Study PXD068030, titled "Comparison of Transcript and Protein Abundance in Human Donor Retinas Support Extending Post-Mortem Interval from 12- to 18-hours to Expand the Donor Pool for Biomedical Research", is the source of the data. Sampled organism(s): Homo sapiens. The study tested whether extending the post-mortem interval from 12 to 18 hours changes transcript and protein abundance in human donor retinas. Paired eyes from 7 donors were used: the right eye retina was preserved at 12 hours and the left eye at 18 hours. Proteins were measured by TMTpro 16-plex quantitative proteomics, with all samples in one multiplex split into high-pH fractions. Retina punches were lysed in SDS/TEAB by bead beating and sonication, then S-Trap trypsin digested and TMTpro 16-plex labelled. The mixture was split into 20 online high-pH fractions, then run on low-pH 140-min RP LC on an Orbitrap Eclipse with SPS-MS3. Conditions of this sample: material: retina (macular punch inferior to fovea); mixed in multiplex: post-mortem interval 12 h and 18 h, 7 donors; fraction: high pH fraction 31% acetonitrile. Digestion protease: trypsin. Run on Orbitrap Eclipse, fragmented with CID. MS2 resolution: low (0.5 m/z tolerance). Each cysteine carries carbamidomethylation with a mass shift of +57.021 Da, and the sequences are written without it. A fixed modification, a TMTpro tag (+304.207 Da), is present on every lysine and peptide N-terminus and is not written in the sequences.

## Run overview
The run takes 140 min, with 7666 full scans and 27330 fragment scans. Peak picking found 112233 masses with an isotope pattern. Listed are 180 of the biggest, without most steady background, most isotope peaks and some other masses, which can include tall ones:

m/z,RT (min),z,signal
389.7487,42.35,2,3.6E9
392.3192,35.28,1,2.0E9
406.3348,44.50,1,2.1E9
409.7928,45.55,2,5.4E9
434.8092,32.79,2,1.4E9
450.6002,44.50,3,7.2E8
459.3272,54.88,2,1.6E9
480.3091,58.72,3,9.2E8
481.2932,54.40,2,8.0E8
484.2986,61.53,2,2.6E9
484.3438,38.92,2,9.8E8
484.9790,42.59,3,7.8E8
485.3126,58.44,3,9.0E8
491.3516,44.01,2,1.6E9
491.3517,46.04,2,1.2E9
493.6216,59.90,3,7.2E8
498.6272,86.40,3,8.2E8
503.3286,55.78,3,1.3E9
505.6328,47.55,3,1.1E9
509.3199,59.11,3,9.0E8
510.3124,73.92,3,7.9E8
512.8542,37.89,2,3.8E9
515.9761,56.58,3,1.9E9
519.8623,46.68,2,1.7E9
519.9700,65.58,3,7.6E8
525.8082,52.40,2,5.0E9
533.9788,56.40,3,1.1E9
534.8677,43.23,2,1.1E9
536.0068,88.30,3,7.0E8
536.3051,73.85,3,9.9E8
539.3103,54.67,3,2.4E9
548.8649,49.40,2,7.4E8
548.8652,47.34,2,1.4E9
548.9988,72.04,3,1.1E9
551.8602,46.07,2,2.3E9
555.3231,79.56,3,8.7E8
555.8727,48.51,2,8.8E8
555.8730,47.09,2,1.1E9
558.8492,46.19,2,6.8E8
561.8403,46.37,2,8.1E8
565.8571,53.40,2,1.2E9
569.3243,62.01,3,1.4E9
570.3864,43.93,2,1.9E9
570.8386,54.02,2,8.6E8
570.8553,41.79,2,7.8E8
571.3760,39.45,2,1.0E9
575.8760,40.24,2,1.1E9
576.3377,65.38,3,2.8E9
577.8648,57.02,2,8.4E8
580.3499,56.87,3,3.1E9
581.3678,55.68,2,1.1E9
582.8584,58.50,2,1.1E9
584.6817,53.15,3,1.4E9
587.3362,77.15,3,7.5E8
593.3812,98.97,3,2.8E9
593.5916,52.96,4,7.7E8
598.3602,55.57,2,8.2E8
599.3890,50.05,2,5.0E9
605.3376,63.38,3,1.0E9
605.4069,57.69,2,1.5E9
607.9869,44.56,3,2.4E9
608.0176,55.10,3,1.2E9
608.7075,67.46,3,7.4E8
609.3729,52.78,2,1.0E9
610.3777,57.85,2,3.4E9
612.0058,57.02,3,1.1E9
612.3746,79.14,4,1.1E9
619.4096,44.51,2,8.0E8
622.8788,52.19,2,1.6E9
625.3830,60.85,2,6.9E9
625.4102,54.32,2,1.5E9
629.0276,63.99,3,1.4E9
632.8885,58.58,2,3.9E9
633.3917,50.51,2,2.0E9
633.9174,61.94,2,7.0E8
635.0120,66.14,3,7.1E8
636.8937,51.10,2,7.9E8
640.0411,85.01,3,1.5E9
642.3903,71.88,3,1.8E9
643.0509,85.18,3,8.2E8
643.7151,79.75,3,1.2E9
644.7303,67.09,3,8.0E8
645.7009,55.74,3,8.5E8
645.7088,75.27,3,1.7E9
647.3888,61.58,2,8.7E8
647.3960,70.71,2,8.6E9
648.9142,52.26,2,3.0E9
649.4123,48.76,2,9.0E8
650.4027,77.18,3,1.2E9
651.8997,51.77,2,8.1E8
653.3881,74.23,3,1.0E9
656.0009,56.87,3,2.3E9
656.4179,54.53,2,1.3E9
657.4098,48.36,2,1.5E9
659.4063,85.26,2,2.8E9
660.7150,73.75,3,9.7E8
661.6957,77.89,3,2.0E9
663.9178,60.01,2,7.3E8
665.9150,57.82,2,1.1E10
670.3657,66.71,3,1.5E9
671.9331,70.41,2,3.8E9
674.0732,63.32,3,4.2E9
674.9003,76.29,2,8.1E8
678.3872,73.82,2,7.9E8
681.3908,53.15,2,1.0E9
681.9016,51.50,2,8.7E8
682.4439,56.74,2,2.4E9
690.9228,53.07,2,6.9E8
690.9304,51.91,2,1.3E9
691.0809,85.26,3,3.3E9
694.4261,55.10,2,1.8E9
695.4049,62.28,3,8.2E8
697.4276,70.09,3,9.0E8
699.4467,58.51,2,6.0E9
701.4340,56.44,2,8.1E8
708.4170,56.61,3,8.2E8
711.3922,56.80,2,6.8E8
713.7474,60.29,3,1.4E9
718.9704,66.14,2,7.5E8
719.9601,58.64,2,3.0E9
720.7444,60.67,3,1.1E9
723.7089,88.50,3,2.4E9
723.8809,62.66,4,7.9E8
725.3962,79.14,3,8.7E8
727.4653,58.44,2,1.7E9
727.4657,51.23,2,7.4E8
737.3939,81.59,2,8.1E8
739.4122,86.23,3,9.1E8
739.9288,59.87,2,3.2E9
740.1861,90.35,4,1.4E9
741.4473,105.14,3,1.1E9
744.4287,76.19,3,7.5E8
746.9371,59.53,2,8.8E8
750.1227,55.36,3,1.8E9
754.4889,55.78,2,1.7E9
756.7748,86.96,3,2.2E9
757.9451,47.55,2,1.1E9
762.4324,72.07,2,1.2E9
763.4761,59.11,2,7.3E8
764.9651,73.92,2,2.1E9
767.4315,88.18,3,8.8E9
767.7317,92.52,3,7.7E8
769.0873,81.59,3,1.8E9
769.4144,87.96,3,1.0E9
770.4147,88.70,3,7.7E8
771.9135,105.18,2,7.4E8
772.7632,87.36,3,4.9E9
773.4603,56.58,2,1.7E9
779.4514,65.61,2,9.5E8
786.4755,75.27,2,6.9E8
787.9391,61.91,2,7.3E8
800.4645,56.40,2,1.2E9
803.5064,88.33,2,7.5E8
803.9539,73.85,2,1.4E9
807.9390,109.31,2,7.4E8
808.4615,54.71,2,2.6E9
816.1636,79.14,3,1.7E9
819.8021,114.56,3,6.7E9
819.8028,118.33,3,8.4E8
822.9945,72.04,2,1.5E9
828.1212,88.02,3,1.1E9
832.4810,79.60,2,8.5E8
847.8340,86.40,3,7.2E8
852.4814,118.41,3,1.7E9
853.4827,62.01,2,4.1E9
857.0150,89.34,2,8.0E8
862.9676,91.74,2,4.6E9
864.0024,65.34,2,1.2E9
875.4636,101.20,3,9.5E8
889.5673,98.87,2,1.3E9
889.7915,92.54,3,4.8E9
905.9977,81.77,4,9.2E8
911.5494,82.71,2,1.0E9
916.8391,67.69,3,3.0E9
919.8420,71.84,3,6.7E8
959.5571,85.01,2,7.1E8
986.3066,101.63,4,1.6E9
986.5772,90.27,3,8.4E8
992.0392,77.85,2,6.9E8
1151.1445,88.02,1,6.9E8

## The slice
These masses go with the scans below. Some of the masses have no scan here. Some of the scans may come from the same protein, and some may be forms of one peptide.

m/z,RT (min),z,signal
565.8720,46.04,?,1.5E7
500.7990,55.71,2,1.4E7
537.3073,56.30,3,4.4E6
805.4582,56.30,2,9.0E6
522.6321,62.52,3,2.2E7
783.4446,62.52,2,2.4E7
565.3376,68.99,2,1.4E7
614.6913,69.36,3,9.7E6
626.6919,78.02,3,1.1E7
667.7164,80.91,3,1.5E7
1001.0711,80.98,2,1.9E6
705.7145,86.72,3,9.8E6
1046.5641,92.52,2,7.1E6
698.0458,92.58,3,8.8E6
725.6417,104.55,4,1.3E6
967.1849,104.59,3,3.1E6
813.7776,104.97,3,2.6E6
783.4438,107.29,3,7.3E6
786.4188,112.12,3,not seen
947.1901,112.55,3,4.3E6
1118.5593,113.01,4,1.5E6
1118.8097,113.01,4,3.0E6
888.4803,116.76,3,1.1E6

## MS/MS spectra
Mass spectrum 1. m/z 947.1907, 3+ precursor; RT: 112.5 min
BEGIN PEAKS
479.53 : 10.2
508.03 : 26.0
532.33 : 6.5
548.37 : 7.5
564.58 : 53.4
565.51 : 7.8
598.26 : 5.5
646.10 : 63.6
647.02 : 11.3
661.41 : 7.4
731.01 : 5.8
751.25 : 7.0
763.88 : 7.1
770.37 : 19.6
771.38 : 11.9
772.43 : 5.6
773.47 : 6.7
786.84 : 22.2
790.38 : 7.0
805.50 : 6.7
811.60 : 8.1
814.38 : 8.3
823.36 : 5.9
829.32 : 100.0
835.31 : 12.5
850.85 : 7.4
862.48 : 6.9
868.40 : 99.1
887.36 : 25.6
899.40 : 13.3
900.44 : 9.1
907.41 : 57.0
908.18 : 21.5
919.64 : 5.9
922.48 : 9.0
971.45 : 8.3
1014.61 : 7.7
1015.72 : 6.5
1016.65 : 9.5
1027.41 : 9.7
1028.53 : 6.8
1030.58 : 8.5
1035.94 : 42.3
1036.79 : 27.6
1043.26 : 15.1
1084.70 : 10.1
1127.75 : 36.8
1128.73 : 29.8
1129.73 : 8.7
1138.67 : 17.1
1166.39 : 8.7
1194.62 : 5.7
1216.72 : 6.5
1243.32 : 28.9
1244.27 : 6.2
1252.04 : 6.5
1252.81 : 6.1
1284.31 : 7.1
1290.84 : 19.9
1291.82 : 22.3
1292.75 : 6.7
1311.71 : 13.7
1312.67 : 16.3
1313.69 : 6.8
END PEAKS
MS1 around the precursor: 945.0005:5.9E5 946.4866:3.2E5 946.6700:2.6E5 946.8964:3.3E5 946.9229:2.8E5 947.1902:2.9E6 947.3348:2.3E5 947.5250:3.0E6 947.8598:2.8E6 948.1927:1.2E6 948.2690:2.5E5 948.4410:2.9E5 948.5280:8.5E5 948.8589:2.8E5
Peak identities:
770.37: y7
899.40: y8
1027.41: y9
773.47: b4
1014.61: b7
508.03: b7++
1127.75: b8
564.58: b8++
1290.84: b9
751.25: b11++
786.84: b12++
907.41: b14++
971.45: b15++
1035.94: b16++
771.38: y7 isotope
900.44: y8 isotope
1028.53: y9 isotope
1128.73: b8 isotope
ID: QLQVLAGIYPIAQIQEPYTAVGY
P(correct): 90%
Other candidates: none
Protein: Guanine nucleotide-binding protein-like 1 (GNL1, P36915)

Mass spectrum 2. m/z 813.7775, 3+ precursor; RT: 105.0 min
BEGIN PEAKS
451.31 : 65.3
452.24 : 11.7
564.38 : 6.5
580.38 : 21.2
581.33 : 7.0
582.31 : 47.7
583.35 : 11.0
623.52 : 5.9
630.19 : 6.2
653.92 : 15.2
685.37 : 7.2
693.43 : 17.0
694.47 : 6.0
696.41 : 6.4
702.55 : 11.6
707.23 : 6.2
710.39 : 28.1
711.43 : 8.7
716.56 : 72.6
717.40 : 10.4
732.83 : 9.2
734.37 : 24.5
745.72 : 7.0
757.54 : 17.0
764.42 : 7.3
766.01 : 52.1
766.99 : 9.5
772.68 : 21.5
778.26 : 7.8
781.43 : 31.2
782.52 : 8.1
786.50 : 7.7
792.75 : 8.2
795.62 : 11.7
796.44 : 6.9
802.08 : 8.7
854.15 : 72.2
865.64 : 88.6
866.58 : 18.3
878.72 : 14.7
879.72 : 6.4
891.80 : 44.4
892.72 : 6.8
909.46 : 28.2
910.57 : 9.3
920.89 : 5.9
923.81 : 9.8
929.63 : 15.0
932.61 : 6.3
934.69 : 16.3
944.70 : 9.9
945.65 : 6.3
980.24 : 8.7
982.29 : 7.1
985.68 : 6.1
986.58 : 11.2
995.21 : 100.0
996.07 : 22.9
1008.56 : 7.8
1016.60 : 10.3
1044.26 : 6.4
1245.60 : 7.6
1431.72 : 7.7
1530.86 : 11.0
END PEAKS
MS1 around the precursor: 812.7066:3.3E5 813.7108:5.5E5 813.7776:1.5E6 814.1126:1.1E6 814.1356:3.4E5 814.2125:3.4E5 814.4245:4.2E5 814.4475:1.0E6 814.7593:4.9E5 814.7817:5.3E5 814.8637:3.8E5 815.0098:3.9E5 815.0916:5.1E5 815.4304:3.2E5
Peak identities:
451.31: y1
582.31: y2
710.39: y3
781.43: y4
909.46: y5
1008.56: y6
1016.60: b6
1245.60: b8
623.52: b8++
1431.72: b9
716.56: b9++
1530.86: b10
766.01: b10++
865.64: b12++
929.63: b13++
995.21: b14++
564.38: y2-H2O
693.43: y3-NH3
764.42: y4-NH3
452.24: y1 isotope
583.35: y2 isotope
694.47: y3-NH3 isotope
711.43: y3 isotope
782.52: y4 isotope
910.57: y5 isotope
ID: LDLQEIN(+0.98)NWVQAQMK
P(correct): 55%
Other candidates: LDLQEINN(+0.98)WVQAQMK [45%]
Protein: Pigment epithelium-derived factor (SERPINF1, P36955)

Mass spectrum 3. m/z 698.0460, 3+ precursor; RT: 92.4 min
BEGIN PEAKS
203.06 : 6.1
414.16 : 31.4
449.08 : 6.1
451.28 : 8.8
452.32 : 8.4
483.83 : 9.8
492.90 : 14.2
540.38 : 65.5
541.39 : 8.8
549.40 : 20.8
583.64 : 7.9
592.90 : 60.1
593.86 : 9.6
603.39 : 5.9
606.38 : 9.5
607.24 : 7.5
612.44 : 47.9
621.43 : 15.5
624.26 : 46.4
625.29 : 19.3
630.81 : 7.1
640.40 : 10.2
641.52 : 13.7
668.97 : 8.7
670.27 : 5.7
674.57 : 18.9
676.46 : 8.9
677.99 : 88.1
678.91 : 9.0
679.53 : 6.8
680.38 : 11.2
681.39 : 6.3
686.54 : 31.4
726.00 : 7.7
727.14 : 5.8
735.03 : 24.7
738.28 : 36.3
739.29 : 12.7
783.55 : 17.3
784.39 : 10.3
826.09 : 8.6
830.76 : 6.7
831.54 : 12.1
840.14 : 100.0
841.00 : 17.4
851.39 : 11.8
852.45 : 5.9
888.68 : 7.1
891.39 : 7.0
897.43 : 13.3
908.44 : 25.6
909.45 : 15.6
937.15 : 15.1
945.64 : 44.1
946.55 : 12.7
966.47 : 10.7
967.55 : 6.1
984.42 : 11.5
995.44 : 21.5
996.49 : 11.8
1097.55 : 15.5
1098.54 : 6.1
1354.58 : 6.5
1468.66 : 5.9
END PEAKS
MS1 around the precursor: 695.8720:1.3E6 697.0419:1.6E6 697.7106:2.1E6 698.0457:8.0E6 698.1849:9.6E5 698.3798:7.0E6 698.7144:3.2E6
Peak identities:
203.06: y2
414.16: y4
624.26: y6
738.28: y7
851.39: y8
908.44: y9
995.44: y10
640.40: b3
897.43: b6
984.42: b7
492.90: b7++
1097.55: b8
549.40: b8++
592.90: b9++
621.43: b10++
1354.58: b11
677.99: b11++
1468.66: b12
735.03: b12++
783.55: b13++
840.14: b14++
888.68: b15++
945.64: b16++
891.39: y9-NH3
966.47: b7-H2O
668.97: b11-H2O++
726.00: b12-H2O++
612.44: b10-H2O++ or a3
625.29: y6 isotope
739.29: y7 isotope
852.45: y8 isotope
909.45: y9 isotope
967.55: b7-H2O isotope
996.49: y10 isotope
1098.54: b8 isotope
ID: FSTSGLSISGLNPLPNPS
P(correct): 99%
Other candidates: none
Protein: Alpha-internexin (INA, Q16352)

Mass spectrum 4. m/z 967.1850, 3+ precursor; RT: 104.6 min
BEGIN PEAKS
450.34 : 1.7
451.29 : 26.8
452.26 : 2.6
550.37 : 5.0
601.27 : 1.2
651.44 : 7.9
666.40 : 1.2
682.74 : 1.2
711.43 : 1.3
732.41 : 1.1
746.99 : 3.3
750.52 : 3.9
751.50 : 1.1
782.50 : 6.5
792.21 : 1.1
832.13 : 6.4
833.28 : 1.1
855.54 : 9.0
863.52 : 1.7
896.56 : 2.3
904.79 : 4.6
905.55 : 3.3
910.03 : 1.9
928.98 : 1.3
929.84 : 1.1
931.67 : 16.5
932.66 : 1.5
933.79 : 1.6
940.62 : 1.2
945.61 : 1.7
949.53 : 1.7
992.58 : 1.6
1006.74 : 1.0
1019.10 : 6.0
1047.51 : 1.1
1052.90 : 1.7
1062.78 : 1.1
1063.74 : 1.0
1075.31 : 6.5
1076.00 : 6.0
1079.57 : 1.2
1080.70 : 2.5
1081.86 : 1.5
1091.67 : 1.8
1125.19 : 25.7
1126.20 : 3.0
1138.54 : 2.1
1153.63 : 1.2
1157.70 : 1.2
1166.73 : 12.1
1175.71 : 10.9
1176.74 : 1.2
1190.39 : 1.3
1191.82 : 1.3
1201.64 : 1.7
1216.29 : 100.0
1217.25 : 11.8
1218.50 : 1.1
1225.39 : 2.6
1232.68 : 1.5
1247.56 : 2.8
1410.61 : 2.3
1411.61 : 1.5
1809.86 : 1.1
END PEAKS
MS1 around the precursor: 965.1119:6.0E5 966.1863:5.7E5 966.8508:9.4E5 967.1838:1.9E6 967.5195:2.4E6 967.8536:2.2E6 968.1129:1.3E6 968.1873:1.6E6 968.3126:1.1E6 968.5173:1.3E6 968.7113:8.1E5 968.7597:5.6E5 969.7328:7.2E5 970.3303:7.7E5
Peak identities:
451.29: y1
550.37: y2
651.44: y3
750.52: y4
1247.56: b8
1410.61: b9
855.54: b13++
904.79: b14++
1019.10: b16++
1076.00: b17++
1125.19: b18++
1175.71: b19++
1225.39: b20++
1166.73: b19-H2O++
1216.29: b20-H2O++
751.50: y4 isotope
1411.61: b9 isotope
ID: FADDMYSLYGGNAVVELVTVK
P(correct): 99%
Other candidates: none
Protein: Renin receptor (ATP6AP2, O75787)

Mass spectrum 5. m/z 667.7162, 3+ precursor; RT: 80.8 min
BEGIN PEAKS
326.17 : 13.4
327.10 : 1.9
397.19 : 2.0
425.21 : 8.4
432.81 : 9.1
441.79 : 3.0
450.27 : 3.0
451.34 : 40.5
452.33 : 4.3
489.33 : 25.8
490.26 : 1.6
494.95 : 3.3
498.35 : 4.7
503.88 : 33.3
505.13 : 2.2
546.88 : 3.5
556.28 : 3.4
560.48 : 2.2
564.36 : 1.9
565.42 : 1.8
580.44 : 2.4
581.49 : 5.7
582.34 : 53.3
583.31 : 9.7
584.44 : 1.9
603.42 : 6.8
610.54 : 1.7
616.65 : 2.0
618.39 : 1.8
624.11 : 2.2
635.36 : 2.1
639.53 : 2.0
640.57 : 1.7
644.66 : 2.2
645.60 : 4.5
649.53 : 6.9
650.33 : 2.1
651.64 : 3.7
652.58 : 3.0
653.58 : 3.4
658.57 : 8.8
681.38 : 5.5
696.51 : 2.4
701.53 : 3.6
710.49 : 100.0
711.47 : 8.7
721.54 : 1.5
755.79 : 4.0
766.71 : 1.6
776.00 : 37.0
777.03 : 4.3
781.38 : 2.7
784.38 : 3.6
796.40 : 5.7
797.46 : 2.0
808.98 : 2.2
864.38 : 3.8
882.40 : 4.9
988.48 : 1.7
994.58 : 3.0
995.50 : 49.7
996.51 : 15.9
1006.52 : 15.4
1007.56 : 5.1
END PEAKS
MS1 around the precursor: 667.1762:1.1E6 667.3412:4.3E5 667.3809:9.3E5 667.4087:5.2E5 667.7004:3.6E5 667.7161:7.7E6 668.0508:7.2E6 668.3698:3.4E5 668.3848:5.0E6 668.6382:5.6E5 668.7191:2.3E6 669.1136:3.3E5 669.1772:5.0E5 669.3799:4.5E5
Peak identities:
451.34: y1
582.34: y2
681.38: y3
796.40: y4
1006.52: y6
503.88: y6++
560.48: y7++
781.38: b5
882.40: b6
441.79: b6++
995.50: b7
498.35: b7++
546.88: b8++
603.42: b9++
710.49: b11++
776.00: b12++
864.38: b6-H2O
432.81: b6-H2O++
489.33: b7-H2O++
452.33: y1 isotope
583.31: y2 isotope
797.46: y4 isotope
996.51: b7 isotope
1007.56: y6 isotope
ID: QGGSFTLPLDVMK
P(correct): 99%
Other candidates: none
Protein: Microtubule-associated protein 2 (MAP2, P11137)

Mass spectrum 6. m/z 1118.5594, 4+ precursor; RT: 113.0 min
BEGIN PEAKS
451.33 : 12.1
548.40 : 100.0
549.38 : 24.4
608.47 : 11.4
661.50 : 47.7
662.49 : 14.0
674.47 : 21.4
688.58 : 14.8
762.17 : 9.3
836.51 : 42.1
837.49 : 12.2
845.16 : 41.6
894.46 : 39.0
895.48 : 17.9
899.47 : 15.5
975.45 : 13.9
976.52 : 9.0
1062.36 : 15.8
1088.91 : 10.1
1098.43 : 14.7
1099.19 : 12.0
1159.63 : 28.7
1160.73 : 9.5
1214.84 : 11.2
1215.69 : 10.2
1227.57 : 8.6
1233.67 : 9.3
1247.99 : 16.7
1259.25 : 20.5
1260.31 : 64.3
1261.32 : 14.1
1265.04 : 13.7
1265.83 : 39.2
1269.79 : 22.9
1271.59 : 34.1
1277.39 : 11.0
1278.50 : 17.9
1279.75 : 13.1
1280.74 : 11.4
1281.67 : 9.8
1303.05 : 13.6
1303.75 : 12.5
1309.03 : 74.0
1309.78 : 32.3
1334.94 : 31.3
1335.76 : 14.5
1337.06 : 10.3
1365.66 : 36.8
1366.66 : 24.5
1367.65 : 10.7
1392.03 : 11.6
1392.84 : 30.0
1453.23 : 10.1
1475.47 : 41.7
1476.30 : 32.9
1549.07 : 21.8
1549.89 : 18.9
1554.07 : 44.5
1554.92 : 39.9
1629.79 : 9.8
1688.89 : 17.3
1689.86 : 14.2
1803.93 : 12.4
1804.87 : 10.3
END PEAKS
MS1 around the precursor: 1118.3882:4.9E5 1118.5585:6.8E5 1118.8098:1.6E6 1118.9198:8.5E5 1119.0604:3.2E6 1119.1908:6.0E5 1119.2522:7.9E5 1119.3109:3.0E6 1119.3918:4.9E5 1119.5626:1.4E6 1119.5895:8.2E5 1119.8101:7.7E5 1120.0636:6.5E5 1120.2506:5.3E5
Peak identities:
451.33: y1
548.40: y2
661.50: y3
608.47: y8++
688.58: y9++
762.17: y10++
1334.94: y20++
1392.03: y21++
1554.07: y24++
894.46: b5
1278.50: b9
1365.66: b10
1688.89: b13
845.16: b13++
1803.93: b14
1475.47: b24++
1549.07: b25++
1159.63: b8-H2O
549.38: y2 isotope
662.49: y3 isotope
895.48: b5 isotope
1160.73: b8-H2O isotope
1366.66: b10 isotope
1689.86: b13 isotope
1804.87: b14 isotope
ID: QAFDQPADTSPLLDPNSWSDTMNIFCPQDTIIPK
P(correct): 90%
Other candidates: none
Protein: Sterile alpha motif domain-containing protein 7 (SAMD7, Q7Z3H4)

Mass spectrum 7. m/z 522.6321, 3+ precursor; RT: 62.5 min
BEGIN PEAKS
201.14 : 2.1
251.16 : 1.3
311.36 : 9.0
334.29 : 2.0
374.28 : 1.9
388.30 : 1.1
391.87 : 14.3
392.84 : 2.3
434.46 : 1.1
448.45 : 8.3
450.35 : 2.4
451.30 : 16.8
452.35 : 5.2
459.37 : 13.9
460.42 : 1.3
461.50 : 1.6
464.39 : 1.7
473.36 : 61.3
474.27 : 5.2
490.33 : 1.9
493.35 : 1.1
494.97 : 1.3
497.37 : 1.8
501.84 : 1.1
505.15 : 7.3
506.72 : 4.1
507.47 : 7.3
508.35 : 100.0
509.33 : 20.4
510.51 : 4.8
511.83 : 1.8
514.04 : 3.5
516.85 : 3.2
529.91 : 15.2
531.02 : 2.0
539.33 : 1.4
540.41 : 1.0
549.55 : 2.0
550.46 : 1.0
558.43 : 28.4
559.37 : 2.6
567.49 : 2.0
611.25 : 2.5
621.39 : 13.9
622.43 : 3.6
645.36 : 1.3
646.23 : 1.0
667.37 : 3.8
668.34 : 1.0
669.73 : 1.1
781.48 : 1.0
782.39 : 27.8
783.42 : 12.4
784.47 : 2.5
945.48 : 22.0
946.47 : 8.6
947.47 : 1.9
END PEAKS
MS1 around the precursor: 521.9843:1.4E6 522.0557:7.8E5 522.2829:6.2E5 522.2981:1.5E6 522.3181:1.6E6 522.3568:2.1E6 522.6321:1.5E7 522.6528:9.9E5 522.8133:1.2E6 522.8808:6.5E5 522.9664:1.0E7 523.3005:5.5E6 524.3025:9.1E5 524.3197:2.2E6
Peak identities:
451.30: y1
508.35: y2
621.39: y3
311.36: y3++
450.35: y5++
667.37: b3
782.39: b4
391.87: b4++
945.48: b5
473.36: b5++
529.91: b6++
558.43: b7++
516.85: precursor-H2O+++
452.35: y1 isotope
509.33: y2 isotope
622.43: y3 isotope
668.34: b3 isotope
783.42: b4 isotope
946.47: b5 isotope
ID: SFQDYLGK
P(correct): 99%
Other candidates: none
Protein: Guanine nucleotide-binding protein-like 1 (GNL1, P36915)

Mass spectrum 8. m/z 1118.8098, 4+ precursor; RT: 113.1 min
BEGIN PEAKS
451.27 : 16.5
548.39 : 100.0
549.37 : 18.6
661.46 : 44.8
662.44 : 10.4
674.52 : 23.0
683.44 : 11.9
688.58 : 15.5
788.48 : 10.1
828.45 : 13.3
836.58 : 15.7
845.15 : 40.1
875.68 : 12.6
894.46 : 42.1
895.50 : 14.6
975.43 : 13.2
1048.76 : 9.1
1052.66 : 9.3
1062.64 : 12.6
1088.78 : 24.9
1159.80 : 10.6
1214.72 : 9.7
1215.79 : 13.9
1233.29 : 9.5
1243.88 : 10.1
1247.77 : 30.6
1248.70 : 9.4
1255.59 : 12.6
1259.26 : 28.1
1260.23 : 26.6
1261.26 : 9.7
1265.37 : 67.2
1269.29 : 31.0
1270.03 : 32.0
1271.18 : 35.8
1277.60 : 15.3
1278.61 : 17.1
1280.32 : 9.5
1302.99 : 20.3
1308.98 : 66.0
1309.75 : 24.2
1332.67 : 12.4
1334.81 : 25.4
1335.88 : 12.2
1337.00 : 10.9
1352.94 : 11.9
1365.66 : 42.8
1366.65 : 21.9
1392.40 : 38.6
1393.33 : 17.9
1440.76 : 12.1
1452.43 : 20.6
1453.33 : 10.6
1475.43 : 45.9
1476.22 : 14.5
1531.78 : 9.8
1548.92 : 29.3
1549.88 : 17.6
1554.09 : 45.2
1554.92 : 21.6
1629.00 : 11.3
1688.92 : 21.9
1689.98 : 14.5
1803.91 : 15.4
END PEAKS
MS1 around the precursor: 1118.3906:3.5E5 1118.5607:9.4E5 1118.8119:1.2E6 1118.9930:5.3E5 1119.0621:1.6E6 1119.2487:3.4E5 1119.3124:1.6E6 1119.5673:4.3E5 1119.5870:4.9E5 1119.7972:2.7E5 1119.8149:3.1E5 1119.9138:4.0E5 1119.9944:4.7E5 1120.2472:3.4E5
Peak identities:
451.27: y1
548.39: y2
661.46: y3
875.68: y5
1215.79: y8
688.58: y9++
1334.81: y20++
1392.40: y21++
1554.09: y24++
894.46: b5
1062.64: b7
1278.61: b9
1365.66: b10
683.44: b10++
1688.92: b13
845.15: b13++
1803.91: b14
1475.43: b24++
1548.92: b25++
1629.00: b26++
549.37: y2 isotope
662.44: y3 isotope
895.50: b5 isotope
1366.65: b10 isotope
1689.98: b13 isotope
ID: QAFDQPADTSPLLDPNSWSDTMNIFCPQDTIIPK picked at isotope +1
P(correct): 90%
Other candidates: none
Protein: Sterile alpha motif domain-containing protein 7 (SAMD7, Q7Z3H4)

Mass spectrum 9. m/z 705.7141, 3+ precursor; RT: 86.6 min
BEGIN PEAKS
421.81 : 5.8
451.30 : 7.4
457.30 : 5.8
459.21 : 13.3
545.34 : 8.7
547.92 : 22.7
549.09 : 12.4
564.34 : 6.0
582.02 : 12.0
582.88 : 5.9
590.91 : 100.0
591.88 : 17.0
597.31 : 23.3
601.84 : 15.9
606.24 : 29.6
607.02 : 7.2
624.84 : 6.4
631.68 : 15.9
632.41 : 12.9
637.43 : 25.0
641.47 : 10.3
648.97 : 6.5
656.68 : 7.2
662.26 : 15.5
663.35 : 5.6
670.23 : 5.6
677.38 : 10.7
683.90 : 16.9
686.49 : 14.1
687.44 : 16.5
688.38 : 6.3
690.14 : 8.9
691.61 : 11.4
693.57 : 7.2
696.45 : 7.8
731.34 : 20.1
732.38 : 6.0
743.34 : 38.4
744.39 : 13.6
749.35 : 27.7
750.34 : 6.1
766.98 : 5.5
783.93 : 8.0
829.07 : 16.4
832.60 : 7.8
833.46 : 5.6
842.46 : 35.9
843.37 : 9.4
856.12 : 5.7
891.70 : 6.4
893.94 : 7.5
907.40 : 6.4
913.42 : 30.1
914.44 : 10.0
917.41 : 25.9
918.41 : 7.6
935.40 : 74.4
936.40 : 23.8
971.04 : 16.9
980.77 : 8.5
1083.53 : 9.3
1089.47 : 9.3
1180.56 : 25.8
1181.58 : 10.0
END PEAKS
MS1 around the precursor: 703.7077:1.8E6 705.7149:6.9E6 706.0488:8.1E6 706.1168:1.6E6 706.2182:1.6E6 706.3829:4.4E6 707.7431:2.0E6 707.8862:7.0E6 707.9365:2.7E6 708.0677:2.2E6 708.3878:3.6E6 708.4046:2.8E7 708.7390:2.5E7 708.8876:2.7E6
Peak identities:
459.21: y3
743.34: y6
842.46: y7
421.81: y7++
913.42: y8
457.30: y8++
1083.53: y10
1180.56: y11
590.91: y11++
683.90: y12++
783.93: y14++
662.26: b3
749.35: b4
935.40: b5
1089.47: b7
601.84: b8++
637.43: b9++
829.07: b13++
971.04: b15++
731.34: b4-H2O
917.41: b5-H2O
907.40: a5
663.35: b3 isotope
732.38: b4-H2O isotope
744.39: y6 isotope
750.34: b4 isotope
843.37: y7 isotope
914.44: y8 isotope
918.41: b5-H2O isotope
936.40: b5 isotope
1181.58: y11 isotope
ID: EDLSWPGLAVGNLFHR
P(correct): 99%
Other candidates: none
Protein: Renin receptor (ATP6AP2, O75787)

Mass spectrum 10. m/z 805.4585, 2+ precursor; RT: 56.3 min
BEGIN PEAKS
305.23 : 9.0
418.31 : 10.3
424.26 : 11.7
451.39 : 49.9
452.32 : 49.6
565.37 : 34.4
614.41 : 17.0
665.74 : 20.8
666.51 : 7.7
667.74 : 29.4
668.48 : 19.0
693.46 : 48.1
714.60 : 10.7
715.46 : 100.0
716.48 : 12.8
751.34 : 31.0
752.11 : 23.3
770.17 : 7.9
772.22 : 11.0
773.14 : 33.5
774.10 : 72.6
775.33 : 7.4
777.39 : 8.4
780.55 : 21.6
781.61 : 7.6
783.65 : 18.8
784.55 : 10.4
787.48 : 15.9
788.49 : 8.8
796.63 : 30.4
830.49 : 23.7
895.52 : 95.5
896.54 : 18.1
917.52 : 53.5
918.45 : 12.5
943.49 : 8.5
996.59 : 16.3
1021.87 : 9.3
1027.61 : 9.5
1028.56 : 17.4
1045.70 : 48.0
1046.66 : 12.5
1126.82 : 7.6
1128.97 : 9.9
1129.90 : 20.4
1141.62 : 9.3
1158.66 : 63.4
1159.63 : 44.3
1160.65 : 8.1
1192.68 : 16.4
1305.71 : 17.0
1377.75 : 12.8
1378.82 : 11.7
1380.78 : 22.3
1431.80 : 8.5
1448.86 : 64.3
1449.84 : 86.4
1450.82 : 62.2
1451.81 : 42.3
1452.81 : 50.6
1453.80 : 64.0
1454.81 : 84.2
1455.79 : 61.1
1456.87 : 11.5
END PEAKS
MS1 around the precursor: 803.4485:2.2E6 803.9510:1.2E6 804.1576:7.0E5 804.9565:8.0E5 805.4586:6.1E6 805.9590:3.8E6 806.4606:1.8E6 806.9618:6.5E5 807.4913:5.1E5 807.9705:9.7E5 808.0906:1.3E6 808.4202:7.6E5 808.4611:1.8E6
Peak identities:
451.39: y1
614.41: y2
715.46: y3
830.49: y4
917.52: y5
1045.70: y6
1158.66: y7
565.37: b2
693.46: b3
780.55: b4
895.52: b5
996.59: b6
1027.61: y6-H2O
1028.56: y6-NH3
424.26: a1
1141.62: b7-H2O or y7-NH3
796.63: precursor-H2O++
716.48: y3 isotope
781.61: b4 isotope
896.54: b5 isotope
918.45: y5 isotope
1046.66: y6 isotope
ID: FLQSDTYK
P(correct): 99%
Other candidates: none
Protein: Carotenoid-cleaving dioxygenase, mitochondrial (BCO2, Q9BYV7)

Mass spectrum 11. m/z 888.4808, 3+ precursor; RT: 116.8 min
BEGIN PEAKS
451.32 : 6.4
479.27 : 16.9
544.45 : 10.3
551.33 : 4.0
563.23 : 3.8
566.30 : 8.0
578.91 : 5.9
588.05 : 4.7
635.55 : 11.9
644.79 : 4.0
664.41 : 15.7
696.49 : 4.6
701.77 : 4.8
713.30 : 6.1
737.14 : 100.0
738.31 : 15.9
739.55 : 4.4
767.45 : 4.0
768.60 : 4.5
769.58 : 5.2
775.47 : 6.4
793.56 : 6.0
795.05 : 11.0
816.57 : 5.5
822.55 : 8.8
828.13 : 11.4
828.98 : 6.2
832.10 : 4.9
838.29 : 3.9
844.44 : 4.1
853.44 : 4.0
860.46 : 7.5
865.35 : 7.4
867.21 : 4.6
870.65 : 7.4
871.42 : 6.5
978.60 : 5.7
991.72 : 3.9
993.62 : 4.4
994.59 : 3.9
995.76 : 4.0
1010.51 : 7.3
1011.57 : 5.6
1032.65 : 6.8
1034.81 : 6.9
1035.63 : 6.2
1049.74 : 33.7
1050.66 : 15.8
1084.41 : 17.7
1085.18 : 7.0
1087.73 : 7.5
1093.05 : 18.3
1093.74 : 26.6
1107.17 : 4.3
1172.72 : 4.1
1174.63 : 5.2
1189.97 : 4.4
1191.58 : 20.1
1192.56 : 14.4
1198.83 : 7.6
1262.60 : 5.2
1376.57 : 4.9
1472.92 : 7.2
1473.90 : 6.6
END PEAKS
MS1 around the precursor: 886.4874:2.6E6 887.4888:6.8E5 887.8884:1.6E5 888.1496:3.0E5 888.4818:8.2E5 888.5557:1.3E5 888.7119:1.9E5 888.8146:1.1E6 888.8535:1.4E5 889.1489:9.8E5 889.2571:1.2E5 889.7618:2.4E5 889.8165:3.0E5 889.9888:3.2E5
Peak identities:
479.27: y4
566.30: y5
793.56: y7
1191.58: y11
1262.60: y12
1376.57: y13
551.33: b2
664.41: b3
1087.73: b7
544.45: b7++
1472.92: b11
737.14: b11++
1049.74: b17++
1093.05: b18++
775.47: y7-H2O
1084.41: b18-H2O++
1192.56: y11 isotope
1473.90: b11 isotope
ID: FVLPLNVSLNAPEGDNLSPLSY
P(correct): 90%
Other candidates: none
Protein: Carotenoid-cleaving dioxygenase, mitochondrial (BCO2, Q9BYV7)

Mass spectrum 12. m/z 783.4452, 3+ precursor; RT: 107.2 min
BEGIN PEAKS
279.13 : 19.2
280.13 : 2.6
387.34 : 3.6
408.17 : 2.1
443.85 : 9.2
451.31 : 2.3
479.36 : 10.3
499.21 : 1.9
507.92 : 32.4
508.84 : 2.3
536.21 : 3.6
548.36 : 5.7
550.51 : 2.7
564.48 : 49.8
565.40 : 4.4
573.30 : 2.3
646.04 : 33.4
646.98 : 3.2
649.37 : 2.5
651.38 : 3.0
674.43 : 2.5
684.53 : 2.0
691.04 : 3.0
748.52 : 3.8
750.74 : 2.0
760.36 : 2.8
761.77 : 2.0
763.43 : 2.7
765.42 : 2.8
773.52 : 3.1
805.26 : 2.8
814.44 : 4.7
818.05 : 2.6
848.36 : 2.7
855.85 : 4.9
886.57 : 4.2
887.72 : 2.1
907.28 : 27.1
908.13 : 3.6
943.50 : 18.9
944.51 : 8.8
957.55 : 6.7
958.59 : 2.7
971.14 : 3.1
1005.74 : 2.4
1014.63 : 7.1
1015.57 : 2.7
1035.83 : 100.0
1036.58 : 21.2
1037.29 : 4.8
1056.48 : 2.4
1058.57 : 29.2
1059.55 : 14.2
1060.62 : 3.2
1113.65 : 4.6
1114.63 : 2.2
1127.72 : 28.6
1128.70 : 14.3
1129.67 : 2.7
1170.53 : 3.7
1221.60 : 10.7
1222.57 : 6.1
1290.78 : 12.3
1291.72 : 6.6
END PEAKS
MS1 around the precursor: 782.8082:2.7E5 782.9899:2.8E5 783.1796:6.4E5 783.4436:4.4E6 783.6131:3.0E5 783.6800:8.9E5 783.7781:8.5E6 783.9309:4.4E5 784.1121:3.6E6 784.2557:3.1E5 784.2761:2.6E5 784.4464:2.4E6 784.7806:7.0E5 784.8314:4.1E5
Relative to scan 1, the neutral mass is about 491.24 Da lighter. Shared peaks include scan 1's b7, b7++, b8, b8++, b9, b14++, b15++ and b16++. Moved by the same mass: that scan's y7 to 279.13 (y2 here), y8 to 408.17 (y3 here), y9 to 536.21 (y4 here).
Peak identities:
279.13: y2
408.17: y3
536.21: y4
649.37: y5
848.36: y7
1058.57: y9
1221.60: y10
674.43: b3
773.52: b4
886.57: b5
443.85: b5++
957.55: b6
479.36: b6++
1014.63: b7
507.92: b7++
1127.72: b8
564.48: b8++
1290.78: b9
646.04: b9++
907.28: b14++
971.14: b15++
1035.83: b16++
760.36: y6-NH3
943.50: y8-H2O
887.72: b5 isotope
958.59: b6 isotope
1015.57: b7 isotope
1059.55: y9 isotope
1128.70: b8 isotope
1222.57: y10 isotope
1291.72: b9 isotope
ID: QLQVLAGIYPIAQIQEPY
P(correct): 99%
Other candidates: none
Protein: Guanine nucleotide-binding protein-like 1 (GNL1, P36915)

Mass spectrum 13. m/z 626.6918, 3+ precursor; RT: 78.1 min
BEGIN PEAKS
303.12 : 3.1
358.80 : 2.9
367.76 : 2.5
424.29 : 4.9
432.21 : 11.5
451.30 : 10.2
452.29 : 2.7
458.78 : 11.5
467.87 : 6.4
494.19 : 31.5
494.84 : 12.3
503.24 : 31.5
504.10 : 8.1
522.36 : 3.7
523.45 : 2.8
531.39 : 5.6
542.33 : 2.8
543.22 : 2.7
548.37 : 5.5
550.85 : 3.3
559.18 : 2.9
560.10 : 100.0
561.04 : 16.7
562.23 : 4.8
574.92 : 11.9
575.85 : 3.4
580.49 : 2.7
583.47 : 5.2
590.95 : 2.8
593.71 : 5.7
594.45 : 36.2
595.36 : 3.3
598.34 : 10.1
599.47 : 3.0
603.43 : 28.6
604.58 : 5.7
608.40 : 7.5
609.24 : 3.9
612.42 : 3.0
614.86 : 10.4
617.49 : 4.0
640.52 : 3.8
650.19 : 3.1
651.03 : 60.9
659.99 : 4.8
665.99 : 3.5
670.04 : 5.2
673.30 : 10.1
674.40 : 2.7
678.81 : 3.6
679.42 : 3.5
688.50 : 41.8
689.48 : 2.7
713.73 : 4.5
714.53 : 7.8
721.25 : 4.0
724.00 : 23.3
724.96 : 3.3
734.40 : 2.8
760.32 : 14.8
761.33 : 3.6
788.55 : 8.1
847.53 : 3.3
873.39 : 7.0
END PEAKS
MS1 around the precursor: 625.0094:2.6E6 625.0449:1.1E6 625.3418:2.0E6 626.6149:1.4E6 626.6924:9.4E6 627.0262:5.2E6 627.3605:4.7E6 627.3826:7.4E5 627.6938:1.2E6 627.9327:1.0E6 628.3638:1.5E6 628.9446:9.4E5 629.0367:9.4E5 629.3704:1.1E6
Peak identities:
303.12: y2
432.21: y3
503.24: y4
673.30: y6
760.32: y7
873.39: y8
734.40: b5
847.53: b6
603.43: b10++
688.50: b12++
724.00: b13++
788.55: b14++
494.19: b8-H2O++
594.45: b10-H2O++
651.03: b11-H2O++
560.10: y5 or b9++
504.10: y4 isotope
674.40: y6 isotope
761.33: y7 isotope
ID: SVATALSALSLGAEQR
P(correct): 99%
Other candidates: none
Protein: Pigment epithelium-derived factor (SERPINF1, P36955)

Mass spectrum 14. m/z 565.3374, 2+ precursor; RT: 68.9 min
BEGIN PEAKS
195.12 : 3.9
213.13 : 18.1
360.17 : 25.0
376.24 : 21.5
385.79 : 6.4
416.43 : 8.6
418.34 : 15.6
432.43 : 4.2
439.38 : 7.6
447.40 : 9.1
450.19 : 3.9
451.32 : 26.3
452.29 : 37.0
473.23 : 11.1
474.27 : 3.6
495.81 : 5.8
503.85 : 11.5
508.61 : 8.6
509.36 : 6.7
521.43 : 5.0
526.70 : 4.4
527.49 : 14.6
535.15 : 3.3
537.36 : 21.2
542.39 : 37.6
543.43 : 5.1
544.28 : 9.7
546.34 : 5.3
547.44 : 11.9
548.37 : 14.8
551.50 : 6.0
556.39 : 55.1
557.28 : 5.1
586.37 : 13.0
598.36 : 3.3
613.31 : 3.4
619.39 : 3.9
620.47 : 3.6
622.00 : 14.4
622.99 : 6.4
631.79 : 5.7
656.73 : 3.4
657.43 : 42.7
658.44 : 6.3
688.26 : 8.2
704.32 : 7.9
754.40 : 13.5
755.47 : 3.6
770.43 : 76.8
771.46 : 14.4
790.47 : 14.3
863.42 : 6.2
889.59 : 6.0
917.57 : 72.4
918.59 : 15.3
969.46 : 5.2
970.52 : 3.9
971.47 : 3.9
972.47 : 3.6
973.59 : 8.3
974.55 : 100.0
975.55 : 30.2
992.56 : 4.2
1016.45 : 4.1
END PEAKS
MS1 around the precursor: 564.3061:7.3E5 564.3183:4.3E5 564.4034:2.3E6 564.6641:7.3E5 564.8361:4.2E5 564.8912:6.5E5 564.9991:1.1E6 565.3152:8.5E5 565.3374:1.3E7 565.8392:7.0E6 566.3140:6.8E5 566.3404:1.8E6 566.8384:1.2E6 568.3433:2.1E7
Peak identities:
213.13: y2
360.17: y3
544.28: y5
754.40: y7
376.24: b1
586.37: b3
770.43: b5
917.57: b6
974.55: b7
195.12: y2-H2O
889.59: a6
473.23: y4 or b2
657.43: y6 or b4
556.39: precursor-H2O++
755.47: y7 isotope
771.46: b5 isotope
918.59: b6 isotope
975.55: b7 isotope
ID: APLALFGH
P(correct): 99%
Other candidates: none
Protein: Microtubule-associated protein 2 (MAP2, P11137)

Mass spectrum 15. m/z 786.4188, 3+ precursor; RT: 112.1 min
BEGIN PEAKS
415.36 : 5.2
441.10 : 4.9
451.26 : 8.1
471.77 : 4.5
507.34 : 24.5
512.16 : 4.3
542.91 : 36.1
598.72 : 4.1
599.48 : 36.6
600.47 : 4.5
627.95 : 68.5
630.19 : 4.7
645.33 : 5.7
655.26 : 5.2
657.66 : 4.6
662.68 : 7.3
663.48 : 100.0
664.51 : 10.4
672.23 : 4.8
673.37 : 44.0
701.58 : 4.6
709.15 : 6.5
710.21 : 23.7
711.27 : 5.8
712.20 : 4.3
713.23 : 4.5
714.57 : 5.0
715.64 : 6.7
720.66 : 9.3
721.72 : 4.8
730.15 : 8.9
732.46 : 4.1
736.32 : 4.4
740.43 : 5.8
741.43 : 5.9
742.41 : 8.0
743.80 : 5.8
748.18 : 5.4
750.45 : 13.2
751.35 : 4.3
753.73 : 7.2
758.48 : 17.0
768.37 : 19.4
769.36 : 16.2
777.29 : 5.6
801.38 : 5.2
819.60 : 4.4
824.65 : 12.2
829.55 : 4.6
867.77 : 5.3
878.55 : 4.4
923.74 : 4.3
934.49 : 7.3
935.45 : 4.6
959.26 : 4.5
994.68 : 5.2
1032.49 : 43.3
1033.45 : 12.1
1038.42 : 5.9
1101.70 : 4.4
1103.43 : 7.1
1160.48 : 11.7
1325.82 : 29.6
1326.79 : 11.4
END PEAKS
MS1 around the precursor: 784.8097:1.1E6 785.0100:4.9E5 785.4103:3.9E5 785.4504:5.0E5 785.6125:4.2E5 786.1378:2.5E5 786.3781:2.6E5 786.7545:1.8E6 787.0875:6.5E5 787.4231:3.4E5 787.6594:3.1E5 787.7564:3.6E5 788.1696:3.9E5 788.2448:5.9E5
Peak identities: none made
ID: unknown

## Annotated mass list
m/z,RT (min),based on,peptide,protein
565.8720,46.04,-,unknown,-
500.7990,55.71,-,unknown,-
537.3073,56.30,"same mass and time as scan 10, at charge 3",FLQSDTYK,BCO2
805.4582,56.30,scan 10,FLQSDTYK,BCO2
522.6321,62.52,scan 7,SFQDYLGK,GNL1
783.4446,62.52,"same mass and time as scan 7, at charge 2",SFQDYLGK,GNL1
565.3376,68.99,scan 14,APLALFGH,MAP2
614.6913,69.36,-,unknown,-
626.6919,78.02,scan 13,SVATALSALSLGAEQR,SERPINF1
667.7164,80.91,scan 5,QGGSFTLPLDVMK,MAP2
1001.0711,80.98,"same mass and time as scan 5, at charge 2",QGGSFTLPLDVMK,MAP2
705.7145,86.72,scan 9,EDLSWPGLAVGNLFHR,ATP6AP2
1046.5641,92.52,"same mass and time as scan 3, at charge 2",FSTSGLSISGLNPLPNPS,INA
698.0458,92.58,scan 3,FSTSGLSISGLNPLPNPS,INA
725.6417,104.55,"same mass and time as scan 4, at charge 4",FADDMYSLYGGNAVVELVTVK,ATP6AP2
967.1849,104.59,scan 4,FADDMYSLYGGNAVVELVTVK,ATP6AP2
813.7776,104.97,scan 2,LDLQEIN(+0.98)NWVQAQMK (site uncertain),SERPINF1
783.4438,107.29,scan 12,QLQVLAGIYPIAQIQEPY,GNL1
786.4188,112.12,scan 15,unknown,-
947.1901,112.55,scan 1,QLQVLAGIYPIAQIQEPYTAVGY,GNL1
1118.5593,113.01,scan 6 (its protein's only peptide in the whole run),QAFDQPADTSPLLDPNSWSDTMNIFCPQDTIIPK,SAMD7 (rests on one peptide)
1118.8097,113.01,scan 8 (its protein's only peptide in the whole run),QAFDQPADTSPLLDPNSWSDTMNIFCPQDTIIPK picked at isotope +1,SAMD7 (rests on one peptide)
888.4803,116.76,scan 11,FVLPLNVSLNAPEGDNLSPLSY,BCO2

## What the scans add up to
- Scans 1, 7 and 12: 3 peptides of Guanine nucleotide-binding protein-like 1 (GNL1, P36915). These scans cover residues 151-158 and 424-446 of its 607 residues.
- Scans 2 and 13: 2 peptides of Pigment epithelium-derived factor (SERPINF1, P36955). These scans cover residues 84-99 and 175-189 of its 418 residues.
- Scans 4 and 9: 2 peptides of Renin receptor (ATP6AP2, O75787). These scans cover residues 56-71 and 247-267 of its 350 residues.
- Scans 5 and 14: 2 peptides of Microtubule-associated protein 2 (MAP2, P11137). These scans cover residues 221-228 and 318-330 of its 1827 residues.
- Scans 10 and 11: 2 peptides of Carotenoid-cleaving dioxygenase, mitochondrial (BCO2, Q9BYV7). These scans cover residues 125-132 and 411-432 of its 579 residues.